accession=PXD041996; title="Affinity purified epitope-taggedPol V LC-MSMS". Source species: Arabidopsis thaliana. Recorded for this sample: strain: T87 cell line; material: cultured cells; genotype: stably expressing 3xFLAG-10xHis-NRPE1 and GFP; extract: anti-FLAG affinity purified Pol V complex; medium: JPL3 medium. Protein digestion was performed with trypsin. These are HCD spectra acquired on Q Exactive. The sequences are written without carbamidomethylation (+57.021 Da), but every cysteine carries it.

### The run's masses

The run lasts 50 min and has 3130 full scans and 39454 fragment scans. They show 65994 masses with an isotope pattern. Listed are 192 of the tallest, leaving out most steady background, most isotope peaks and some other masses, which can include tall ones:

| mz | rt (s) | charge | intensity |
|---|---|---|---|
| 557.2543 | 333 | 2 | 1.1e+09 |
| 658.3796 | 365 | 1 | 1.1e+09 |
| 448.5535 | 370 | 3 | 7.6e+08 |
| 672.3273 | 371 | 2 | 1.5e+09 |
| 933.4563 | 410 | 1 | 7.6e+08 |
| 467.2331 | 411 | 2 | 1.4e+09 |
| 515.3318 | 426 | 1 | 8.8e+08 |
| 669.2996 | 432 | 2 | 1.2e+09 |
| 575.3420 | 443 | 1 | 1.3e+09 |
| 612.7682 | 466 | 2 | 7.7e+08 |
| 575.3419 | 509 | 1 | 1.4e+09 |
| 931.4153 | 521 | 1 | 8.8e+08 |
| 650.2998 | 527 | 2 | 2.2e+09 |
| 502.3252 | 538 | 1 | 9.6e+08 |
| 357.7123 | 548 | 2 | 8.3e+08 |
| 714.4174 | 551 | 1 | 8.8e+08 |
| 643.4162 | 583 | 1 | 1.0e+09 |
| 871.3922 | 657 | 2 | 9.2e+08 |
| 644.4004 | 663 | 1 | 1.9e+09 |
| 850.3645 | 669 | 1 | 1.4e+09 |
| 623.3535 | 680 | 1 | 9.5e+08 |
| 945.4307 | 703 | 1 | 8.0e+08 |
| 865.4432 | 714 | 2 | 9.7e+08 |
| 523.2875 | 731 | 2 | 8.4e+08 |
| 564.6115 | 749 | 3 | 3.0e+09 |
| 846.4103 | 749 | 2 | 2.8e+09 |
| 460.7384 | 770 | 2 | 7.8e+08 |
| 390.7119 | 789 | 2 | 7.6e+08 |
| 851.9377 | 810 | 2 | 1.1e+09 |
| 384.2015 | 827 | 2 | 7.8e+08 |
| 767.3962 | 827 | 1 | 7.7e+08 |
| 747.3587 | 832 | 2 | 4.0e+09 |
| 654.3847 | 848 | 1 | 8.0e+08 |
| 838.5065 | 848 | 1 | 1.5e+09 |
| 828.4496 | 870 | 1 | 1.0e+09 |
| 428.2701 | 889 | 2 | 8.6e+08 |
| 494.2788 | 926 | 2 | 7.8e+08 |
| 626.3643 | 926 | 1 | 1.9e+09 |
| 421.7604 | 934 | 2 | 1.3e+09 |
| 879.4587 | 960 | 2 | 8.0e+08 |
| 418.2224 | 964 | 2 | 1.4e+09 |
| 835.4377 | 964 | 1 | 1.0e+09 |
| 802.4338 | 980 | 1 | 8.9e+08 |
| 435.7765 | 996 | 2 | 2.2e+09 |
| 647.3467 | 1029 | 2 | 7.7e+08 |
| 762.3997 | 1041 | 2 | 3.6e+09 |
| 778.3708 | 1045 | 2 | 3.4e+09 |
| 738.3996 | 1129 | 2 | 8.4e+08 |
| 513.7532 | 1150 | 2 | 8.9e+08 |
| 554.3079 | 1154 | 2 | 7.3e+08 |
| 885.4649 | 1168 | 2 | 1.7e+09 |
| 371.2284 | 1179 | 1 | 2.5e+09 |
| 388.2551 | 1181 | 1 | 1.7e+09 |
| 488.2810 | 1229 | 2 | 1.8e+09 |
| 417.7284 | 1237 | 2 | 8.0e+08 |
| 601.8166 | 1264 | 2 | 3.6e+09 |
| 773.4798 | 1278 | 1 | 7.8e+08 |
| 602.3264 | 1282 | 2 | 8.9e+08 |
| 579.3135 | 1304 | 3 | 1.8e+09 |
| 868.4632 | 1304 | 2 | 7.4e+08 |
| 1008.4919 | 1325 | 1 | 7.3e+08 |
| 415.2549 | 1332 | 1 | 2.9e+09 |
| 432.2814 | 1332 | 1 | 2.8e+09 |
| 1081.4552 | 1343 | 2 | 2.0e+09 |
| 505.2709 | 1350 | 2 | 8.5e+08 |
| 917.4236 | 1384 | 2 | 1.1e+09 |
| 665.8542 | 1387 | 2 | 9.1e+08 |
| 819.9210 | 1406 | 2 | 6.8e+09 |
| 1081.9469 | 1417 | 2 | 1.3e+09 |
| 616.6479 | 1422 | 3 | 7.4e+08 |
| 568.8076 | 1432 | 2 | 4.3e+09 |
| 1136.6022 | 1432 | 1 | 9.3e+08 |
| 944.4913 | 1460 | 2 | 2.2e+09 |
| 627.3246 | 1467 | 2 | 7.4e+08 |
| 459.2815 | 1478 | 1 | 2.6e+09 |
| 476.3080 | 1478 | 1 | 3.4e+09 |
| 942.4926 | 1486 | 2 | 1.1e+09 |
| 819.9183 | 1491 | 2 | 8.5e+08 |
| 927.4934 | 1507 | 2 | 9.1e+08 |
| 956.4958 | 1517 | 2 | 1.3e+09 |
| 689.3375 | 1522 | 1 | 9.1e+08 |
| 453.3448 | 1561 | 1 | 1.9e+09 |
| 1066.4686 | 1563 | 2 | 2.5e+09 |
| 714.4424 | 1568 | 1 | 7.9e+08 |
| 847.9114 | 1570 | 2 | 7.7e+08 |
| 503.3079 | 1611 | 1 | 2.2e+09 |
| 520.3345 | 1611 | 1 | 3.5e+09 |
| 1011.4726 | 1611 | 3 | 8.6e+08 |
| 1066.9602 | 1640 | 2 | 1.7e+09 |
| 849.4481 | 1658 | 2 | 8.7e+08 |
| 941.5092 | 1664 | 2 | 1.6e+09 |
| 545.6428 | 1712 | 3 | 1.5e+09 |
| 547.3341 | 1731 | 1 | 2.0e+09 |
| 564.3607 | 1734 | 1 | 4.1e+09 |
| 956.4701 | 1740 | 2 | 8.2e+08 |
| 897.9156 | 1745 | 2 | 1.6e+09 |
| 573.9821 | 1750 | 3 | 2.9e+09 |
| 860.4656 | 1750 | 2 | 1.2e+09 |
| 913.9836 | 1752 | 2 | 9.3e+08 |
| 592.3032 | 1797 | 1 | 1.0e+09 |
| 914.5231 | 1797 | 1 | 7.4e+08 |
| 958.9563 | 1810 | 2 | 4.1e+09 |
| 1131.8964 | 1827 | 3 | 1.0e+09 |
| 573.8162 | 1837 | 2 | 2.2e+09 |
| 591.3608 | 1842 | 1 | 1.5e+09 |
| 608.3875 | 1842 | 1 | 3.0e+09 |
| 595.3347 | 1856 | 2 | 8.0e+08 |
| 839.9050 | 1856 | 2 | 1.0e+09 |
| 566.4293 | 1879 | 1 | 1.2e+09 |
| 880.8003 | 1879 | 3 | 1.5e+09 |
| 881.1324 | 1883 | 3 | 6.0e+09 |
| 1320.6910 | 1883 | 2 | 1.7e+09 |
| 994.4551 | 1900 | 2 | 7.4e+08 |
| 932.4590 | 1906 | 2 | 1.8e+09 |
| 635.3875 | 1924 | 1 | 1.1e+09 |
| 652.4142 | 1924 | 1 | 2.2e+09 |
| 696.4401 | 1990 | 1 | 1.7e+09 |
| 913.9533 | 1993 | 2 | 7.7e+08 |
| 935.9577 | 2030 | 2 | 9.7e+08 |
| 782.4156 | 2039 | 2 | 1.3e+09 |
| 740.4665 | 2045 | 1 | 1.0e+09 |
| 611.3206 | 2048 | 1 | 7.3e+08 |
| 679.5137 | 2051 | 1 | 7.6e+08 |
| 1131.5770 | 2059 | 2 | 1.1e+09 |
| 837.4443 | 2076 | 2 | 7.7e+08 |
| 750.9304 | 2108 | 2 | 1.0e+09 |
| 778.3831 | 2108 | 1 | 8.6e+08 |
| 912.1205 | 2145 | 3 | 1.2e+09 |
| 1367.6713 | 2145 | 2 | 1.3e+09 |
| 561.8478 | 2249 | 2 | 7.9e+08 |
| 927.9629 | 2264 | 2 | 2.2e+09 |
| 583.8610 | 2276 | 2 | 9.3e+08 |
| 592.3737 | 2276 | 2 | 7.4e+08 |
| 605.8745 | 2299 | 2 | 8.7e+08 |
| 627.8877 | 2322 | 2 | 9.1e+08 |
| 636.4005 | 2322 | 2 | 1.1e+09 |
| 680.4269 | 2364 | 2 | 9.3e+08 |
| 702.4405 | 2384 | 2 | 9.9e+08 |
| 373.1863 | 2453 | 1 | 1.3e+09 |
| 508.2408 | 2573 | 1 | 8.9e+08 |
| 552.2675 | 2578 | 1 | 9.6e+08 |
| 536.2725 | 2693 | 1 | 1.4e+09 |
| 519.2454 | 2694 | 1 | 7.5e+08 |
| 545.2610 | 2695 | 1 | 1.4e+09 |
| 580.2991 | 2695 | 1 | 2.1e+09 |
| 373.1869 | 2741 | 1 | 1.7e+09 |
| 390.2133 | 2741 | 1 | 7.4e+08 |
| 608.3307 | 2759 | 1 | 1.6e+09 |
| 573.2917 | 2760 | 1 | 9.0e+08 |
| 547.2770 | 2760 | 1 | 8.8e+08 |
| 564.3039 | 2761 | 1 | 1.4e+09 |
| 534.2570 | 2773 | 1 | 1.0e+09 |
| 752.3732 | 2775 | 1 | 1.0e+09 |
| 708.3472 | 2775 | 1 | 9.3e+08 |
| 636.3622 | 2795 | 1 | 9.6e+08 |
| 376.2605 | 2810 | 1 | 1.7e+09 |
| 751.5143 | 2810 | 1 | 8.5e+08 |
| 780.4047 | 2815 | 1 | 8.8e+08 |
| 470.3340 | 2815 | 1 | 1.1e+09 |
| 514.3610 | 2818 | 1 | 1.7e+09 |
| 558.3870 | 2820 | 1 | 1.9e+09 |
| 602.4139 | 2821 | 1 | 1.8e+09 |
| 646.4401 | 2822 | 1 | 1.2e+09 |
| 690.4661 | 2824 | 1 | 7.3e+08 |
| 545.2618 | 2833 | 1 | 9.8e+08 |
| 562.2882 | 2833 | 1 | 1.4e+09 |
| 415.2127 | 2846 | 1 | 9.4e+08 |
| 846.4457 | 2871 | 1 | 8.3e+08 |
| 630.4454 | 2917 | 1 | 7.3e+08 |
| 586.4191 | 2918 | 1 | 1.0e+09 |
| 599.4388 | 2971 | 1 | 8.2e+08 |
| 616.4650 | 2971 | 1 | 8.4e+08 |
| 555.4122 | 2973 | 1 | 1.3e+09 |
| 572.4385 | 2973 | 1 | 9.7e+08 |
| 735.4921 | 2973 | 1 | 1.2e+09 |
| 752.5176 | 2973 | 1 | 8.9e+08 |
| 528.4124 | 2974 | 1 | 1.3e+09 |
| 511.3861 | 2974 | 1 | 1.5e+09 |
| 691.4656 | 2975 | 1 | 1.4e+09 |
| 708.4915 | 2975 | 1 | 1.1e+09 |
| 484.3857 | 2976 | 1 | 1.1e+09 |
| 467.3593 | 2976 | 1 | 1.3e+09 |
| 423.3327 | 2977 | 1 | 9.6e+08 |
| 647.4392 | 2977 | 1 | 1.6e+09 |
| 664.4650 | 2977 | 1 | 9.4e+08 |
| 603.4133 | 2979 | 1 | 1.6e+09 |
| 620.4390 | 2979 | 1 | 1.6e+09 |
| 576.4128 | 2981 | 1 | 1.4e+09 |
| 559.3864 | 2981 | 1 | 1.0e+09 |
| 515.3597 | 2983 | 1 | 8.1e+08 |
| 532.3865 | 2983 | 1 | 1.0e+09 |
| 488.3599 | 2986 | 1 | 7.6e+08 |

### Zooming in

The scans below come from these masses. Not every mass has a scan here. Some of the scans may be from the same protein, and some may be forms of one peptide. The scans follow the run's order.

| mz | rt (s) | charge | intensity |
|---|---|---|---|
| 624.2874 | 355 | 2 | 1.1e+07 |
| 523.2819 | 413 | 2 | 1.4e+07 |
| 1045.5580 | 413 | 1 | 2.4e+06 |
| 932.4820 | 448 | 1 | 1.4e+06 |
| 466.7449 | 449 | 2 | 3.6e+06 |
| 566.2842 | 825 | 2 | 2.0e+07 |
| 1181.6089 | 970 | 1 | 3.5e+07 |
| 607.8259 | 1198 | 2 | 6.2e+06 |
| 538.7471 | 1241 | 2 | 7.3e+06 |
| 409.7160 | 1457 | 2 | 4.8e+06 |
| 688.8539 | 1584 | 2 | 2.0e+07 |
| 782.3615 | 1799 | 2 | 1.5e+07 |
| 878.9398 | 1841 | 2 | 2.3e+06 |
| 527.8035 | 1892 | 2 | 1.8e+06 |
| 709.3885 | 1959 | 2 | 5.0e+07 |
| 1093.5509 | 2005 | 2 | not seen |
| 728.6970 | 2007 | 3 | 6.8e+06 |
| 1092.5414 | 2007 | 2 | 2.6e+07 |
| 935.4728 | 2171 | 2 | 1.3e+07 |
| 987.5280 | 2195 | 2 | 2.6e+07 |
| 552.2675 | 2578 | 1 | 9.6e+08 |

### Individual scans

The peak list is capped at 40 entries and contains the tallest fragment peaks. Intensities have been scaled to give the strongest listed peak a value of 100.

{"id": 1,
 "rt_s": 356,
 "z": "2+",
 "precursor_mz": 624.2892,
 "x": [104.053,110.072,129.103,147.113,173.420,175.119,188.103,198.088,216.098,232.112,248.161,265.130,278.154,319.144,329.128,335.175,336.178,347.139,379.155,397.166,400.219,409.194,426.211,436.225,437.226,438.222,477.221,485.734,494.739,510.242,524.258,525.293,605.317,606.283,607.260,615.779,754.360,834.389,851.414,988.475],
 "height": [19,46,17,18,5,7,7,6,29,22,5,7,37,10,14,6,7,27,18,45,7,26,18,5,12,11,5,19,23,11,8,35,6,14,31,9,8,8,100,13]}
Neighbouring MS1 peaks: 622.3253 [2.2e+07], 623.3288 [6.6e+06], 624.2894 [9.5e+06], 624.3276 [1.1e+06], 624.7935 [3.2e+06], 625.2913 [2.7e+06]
Call: CVHPNDHVNR [0.99]
Fragment assignments:
110.072: imm. H
175.119: y1
232.112: a2
379.155: b3-H2O
397.166: b3
426.211: y7++
485.734: y8-H2O++
494.739: y8++
525.293: y4
615.779: p-NH3++
754.360: y6
834.389: y7-NH3
851.414: y7
988.475: y8

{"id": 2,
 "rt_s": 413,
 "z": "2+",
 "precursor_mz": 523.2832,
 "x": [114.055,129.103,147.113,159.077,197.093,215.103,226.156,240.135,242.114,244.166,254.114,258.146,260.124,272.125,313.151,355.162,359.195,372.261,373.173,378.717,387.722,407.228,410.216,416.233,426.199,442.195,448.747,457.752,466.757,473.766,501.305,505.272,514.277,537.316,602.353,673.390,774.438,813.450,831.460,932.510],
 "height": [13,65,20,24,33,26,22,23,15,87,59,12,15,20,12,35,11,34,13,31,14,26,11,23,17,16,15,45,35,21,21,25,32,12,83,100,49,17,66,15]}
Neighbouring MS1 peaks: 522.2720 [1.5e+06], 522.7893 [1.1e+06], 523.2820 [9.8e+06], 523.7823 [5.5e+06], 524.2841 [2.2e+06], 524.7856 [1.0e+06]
Call: (ac)-ATGTATEKPK [0.99]
Fragment assignments:
114.055: b1
129.103: y1-H2O
147.113: y1
159.077: int TG
197.093: b2-H2O
215.103: b2
226.156: y2-H2O
240.135: int EK-H2O
242.114: int TGT-H2O
244.166: y2
254.114: b3-H2O
258.146: int EK
260.124: int TGT
272.125: b3
355.162: b4-H2O
359.195: int TEK
372.261: y3
373.173: b4
378.717: y7-H2O++
387.722: y7++
407.228: y8-H2O++
416.233: y8++
426.199: b5-H2O
457.752: y9-H2O++
466.757: y9++
501.305: y4
514.277: p-H2O++
602.353: y5
673.390: y6
774.438: y7
813.450: y8-H2O
831.460: y8
932.510: y9

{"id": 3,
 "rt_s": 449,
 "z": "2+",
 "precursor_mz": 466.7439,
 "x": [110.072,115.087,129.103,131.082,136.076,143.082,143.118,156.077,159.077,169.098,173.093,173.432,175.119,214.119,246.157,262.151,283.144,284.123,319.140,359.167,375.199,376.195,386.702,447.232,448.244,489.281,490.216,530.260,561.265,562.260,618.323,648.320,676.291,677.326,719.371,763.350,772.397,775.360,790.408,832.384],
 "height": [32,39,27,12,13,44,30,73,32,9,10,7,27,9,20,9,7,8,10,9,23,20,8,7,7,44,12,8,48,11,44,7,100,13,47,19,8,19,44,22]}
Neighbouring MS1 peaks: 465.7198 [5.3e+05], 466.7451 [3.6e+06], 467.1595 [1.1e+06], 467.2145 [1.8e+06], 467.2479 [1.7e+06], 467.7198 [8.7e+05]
Call: AAATEINSR [0.99]
Fragment assignments:
115.087: a2
143.082: b2
175.119: y1
214.119: b3
262.151: y2
359.167: y3-NH3
376.195: y3
386.702: y7-H2O++
489.281: y4
618.323: y5
719.371: y6
772.397: y7-H2O
790.408: y7

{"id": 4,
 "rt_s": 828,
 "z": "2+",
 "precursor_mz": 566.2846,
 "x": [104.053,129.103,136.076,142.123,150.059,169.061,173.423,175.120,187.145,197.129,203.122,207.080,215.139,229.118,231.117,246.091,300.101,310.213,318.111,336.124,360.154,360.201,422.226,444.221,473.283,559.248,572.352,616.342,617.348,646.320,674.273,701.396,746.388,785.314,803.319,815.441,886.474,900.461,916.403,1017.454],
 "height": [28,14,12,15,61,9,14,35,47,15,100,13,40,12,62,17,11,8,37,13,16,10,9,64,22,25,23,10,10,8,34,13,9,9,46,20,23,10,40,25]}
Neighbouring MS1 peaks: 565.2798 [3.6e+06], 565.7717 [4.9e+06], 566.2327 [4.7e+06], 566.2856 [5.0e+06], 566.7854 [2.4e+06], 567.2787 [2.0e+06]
Call: MNANEVIANR [0.99]
Fragment assignments:
104.053: imm. M
175.120: y1
246.091: b2
300.101: b3-NH3
360.201: y3
473.283: y4
572.352: y5
701.396: y6
815.441: y7
886.474: y8

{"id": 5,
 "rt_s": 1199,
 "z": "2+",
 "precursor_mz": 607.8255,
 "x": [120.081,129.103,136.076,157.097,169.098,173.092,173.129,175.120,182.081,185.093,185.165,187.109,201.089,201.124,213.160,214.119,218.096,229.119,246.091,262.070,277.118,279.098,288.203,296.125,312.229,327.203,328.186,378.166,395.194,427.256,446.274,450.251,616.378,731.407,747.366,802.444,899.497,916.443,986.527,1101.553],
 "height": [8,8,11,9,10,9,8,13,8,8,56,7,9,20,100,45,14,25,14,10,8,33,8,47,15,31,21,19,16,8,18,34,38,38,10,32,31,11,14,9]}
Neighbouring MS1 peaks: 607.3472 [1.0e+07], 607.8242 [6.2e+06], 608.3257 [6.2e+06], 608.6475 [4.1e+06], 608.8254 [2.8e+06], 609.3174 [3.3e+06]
Call: IDSPADGITAVR [0.99]
Fragment assignments:
175.120: y1
201.124: a2
229.119: b2
395.194: b4-H2O
446.274: y4
450.251: y9++
616.378: y6
731.407: y7
802.444: y8
899.497: y9
986.527: y10
1101.553: y11

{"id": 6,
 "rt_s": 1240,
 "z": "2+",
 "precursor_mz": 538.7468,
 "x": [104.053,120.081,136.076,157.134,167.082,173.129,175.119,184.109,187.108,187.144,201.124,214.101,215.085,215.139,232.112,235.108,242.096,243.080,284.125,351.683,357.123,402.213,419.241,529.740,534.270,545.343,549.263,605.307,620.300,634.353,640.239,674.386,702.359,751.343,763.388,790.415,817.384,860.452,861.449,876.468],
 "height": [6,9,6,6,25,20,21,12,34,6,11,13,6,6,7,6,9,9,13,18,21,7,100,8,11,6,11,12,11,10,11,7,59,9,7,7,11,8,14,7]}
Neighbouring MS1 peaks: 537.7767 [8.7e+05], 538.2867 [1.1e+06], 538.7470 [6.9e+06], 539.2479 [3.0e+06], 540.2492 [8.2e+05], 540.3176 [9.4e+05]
Call: QMDPADPFR [0.99]
Fragment assignments:
104.053: imm. M
120.081: imm. F
175.119: y1
232.112: a2
242.096: b2-H2O
243.080: b2-NH3
284.125: int DPA
351.683: y6++
357.123: b3-H2O
402.213: y3-NH3
419.241: y3
529.740: p-H2O++
534.270: y4
605.307: y5
640.239: b6-H2O
702.359: y6
817.384: y7

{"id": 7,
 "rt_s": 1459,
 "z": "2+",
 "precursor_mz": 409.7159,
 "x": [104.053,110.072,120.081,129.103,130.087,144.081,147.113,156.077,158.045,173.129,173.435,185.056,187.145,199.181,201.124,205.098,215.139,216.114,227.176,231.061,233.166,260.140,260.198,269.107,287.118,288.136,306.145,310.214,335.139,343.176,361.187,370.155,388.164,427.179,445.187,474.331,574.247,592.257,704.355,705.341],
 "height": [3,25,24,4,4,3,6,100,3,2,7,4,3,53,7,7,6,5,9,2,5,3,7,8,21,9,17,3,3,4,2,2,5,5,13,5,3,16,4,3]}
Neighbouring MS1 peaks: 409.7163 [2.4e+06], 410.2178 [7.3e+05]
Call: LLFGTMH [0.99]
Fragment assignments:
104.053: imm. M
110.072: imm. H
120.081: imm. F
156.077: y1
199.181: a2
205.098: int FG
227.176: b2
269.107: y2-H2O
287.118: y2
288.136: int FGT-H2O
306.145: int FGT
370.155: y3-H2O
388.164: y3
427.179: y4-H2O
445.187: y4
574.247: y5-H2O
592.257: y5
705.341: y6

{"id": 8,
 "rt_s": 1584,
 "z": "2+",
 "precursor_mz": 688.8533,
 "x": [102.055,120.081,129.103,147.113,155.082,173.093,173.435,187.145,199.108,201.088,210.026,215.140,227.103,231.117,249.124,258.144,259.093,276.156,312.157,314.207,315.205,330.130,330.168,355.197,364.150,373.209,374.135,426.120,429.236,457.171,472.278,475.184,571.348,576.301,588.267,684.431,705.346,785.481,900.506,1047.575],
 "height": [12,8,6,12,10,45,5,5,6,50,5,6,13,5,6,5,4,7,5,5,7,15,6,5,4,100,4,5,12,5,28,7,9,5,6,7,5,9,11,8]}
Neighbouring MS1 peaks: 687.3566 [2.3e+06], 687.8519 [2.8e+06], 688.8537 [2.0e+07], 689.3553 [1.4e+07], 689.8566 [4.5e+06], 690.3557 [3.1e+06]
Call: AEEFDTLVVPEK [0.99]
Fragment assignments:
102.055: imm. E
120.081: imm. F
129.103: y1-H2O
147.113: y1
173.093: a2
187.145: int TL-CO
199.108: int PE-CO
201.088: b2
215.140: int TL
227.103: int PE
258.144: y2-H2O
259.093: int EE
276.156: y2
312.157: int DTL-H2O
314.207: int TLV
330.130: b3
330.168: int DTL
355.197: y3-H2O
364.150: int FDT
373.209: y3
429.236: int DTLV
472.278: y4
571.348: y5
684.431: y6
785.481: y7
900.506: y8
1047.575: y9

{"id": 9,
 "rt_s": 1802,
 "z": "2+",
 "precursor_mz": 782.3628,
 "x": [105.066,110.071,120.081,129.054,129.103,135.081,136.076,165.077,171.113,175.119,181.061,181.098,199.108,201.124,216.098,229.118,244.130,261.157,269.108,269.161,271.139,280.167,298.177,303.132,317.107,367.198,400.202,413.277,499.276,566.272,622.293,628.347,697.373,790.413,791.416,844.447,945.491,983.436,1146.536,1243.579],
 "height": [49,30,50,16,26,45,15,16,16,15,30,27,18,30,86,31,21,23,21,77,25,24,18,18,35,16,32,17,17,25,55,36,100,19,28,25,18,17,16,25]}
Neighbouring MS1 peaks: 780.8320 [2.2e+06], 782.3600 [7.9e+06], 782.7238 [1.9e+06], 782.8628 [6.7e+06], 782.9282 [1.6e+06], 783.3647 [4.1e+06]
Call: SQSSNDTFPTVMHI [0.99]
Fragment assignments:
110.071: imm. H
120.081: imm. F
171.113: int PT-CO
181.098: int PT-H2O
199.108: int PT
201.124: int TV
216.098: b2
269.108: int MH
269.161: y2
280.167: int PTV-H2O
298.177: int PTV
303.132: b3
400.202: y3
499.276: y4
622.293: y11-H2O++
697.373: y6
844.447: y7
945.491: y8
1243.579: y11-H2O

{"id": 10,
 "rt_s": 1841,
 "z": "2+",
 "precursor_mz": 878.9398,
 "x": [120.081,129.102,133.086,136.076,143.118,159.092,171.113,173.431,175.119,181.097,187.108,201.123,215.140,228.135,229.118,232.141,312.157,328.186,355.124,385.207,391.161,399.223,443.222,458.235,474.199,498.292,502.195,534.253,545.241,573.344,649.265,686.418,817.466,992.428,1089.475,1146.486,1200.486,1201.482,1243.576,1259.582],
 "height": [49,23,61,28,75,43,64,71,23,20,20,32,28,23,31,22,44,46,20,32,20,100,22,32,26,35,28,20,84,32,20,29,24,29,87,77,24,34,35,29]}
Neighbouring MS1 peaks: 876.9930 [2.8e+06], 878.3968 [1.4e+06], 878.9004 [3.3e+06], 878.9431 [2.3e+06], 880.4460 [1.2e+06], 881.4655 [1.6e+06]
Call: AVLDVLGPPYCNPEGR [0.99]
Fragment assignments:
136.076: imm. Y
143.118: a2
171.113: b2
175.119: y1
201.123: int LD-CO
229.118: int LD
232.141: y2
328.186: int VLD
385.207: int DVLG
399.223: b4
458.235: y4
498.292: b5
545.241: y9++
992.428: y8
1089.475: y9
1146.486: y10
1259.582: y11

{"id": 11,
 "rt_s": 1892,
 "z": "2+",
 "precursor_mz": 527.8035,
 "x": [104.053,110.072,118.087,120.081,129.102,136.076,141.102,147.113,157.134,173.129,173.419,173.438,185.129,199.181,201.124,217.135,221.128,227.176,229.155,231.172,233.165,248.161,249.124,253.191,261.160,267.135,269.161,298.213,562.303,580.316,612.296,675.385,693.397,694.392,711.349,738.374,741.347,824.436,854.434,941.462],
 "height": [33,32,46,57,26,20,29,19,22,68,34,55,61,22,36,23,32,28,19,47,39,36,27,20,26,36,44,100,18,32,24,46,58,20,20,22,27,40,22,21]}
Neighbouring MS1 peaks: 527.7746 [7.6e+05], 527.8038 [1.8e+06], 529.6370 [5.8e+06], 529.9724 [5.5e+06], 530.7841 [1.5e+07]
Call: LLHESLMLV [0.99]
Fragment assignments:
104.053: imm. M
110.072: imm. H
118.087: y1
199.181: a2
227.176: b2
231.172: y2
562.303: b5-H2O
580.316: b5
675.385: b6-H2O
693.397: b6
824.436: b7

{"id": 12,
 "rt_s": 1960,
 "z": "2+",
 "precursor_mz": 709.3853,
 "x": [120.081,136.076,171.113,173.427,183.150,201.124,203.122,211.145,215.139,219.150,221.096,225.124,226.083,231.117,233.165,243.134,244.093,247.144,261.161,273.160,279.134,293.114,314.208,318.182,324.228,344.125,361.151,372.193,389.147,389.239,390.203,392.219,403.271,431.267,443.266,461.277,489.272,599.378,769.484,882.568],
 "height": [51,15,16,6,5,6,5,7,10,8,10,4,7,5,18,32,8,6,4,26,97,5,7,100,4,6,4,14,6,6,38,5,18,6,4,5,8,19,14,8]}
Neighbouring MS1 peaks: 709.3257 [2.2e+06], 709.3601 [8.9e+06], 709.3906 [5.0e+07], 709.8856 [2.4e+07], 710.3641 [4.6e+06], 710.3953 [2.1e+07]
Call: ENYELGLPIIEK [0.90]
Fragment assignments:
136.076: imm. Y
226.083: b2-H2O
244.093: b2
389.147: b3-H2O
389.239: y3
599.378: y5
769.484: y7
882.568: y8

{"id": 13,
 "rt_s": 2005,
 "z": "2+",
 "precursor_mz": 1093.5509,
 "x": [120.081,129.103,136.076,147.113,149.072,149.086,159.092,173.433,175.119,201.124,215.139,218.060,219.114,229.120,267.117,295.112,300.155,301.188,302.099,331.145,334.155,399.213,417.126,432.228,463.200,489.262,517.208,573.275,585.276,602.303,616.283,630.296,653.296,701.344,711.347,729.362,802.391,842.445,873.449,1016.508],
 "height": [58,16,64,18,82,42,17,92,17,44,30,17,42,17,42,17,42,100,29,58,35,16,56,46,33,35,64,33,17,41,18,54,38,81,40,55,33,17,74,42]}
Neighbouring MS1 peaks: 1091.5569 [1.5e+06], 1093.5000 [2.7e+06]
Call: CGLGELVLPENEPGSSIMPGK picked at isotope +2 [0.90]
Fragment assignments:
129.103: y1-H2O
147.113: y1
218.060: b2
300.155: int LGE
301.188: y3
331.145: b3
432.228: y4
517.208: b5
573.275: int PGSSIM
630.296: b6
711.347: b7-H2O
729.362: b7
842.445: b8
873.449: y9

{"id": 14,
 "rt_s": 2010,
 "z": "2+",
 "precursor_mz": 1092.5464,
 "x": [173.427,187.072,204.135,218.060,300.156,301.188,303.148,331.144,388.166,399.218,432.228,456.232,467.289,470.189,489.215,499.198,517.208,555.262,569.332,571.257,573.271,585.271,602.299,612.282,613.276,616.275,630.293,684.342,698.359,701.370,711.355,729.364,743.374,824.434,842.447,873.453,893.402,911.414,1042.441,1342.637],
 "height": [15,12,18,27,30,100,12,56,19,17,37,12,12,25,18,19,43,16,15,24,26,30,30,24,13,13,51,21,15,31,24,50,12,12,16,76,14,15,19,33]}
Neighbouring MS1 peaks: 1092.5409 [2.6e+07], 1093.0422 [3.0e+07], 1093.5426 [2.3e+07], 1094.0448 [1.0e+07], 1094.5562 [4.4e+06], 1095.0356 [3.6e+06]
Call: CGLGELVLPENEPGSSIMPGK [0.99]
Fragment assignments:
187.072: int GE
204.135: y2
218.060: b2
300.156: int LGE
301.188: y3
303.148: a3
331.144: b3
388.166: b4
432.228: y4
470.189: int PENE
489.215: a5
499.198: b5-H2O
517.208: b5
573.271: int PGSSIM
602.299: a6
612.282: b6-H2O
630.293: b6
701.370: y7-H2O
711.355: b7-H2O
729.364: b7
824.434: b8-H2O
842.447: b8
873.453: y9
1342.637: y13

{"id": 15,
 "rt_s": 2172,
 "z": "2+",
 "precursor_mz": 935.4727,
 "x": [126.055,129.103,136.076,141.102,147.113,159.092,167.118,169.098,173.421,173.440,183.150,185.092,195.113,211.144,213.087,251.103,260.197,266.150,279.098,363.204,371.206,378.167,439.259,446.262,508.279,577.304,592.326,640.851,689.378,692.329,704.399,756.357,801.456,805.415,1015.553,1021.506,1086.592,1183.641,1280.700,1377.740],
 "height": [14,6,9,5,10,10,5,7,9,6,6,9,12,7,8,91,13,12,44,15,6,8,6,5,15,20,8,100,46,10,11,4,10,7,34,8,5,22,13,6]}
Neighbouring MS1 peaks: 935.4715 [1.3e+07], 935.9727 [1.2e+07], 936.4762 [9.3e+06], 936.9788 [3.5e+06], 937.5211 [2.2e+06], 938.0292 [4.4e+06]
Call: DYVDPPPAPLLDMGELK [0.99]
Fragment assignments:
129.103: y1-H2O
136.076: imm. Y
141.102: int PA-CO
147.113: y1
167.118: int PP-CO
169.098: int PA
183.150: int PL-CO
185.092: int DP-CO
195.113: int PP
211.144: int PL
213.087: int DP
251.103: a2
260.197: y2
266.150: int PPA
279.098: b2
363.204: int PPPA
378.167: b3
439.259: int PLLD
446.262: y4
508.279: y9++
577.304: y5
592.326: y11++
640.851: y12++
689.378: y13++
692.329: y6
805.415: y7
1015.553: y9
1086.592: y10
1183.641: y11
1280.700: y12
1377.740: y13

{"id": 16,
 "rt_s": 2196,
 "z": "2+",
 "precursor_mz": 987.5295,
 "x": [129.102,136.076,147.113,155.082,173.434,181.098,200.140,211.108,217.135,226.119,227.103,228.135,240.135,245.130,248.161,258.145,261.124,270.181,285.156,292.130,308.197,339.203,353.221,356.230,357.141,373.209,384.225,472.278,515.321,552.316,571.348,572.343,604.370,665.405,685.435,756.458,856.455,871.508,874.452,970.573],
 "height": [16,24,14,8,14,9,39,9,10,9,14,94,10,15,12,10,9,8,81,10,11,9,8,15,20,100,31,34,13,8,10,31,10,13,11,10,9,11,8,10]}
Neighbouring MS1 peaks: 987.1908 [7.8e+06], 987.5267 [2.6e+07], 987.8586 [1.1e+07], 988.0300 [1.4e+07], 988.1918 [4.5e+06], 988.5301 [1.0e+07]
Against scan 8, the neutral mass is about 597.35 Da heavier. The peaks in common include scan 8's y1, y3, y4 and y5.
Call: NLGVLTAEEFDTLVVPEK [0.90]
Fragment assignments:
129.102: y1-H2O
147.113: y1
200.140: a2
211.108: b2-NH3
227.103: int PE
228.135: b2
258.145: y2-H2O
270.181: int LGV
285.156: b3
356.230: a4
373.209: y3
384.225: b4
472.278: y4
571.348: y5

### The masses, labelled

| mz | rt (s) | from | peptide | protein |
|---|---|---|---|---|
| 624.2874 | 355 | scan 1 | CVHPNDHVNR | FUM1 |
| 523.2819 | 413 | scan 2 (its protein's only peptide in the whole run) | (ac)-ATGTATEKPK | hypothetical protein (A0A7G2DV77) (rests on one peptide) |
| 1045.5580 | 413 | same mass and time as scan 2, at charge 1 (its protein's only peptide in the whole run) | (ac)-ATGTATEKPK | hypothetical protein (A0A7G2DV77) (rests on one peptide) |
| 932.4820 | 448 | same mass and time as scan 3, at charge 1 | AAATEINSR | FUM1 |
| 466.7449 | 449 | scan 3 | AAATEINSR | FUM1 |
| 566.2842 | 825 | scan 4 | MNANEVIANR | FUM1 (or a close relative) |
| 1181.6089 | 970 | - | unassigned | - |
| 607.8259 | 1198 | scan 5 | IDSPADGITAVR | PCO1 |
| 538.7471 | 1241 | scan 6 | QMDPADPFR | U3 small nucleolar ribonucleoprotein protein IMP3 (A0A7G2F8N7) |
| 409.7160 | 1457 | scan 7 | LLFGTMH | PCO1 (or a close relative) |
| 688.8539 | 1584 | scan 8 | AEEFDTLVVPEK | FUM1 |
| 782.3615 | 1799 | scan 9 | SQSSNDTFPTVMHI | FUM1 (or a close relative) |
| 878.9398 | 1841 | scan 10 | AVLDVLGPPYCNPEGR | PCO1 |
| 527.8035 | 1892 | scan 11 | LLHESLMLV | FUM1 (or a close relative) |
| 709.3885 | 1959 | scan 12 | ENYELGLPIIEK | CCOAOMT1 |
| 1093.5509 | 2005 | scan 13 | CGLGELVLPENEPGSSIMPGK picked at isotope +2 | FUM1 |
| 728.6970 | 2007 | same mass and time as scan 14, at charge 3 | CGLGELVLPENEPGSSIMPGK | FUM1 |
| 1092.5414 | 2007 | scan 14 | CGLGELVLPENEPGSSIMPGK | FUM1 |
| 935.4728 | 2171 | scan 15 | DYVDPPPAPLLDMGELK | PIP2-7 |
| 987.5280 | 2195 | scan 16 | NLGVLTAEEFDTLVVPEK | FUM1 |
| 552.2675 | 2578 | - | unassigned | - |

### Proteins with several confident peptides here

- Scans 1, 3, 4, 8, 9, 11, 13, 14 and 16: 8 peptides of Fumarate hydratase 1, mitochondrial (FUM1, P93033). These scans cover residues 133-142, 155-187, 332-352, 429-437 and 469-486 of its 492 residues. 3 of the peptides could also come from a close relative.
- Scans 5, 7 and 10: 3 peptides of Plant cysteine oxidase 1 (PCO1, Q9LXG9). These scans cover residues 48-59, 159-165 and 220-235 of its 293 residues. 1 of the peptides could also come from a close relative.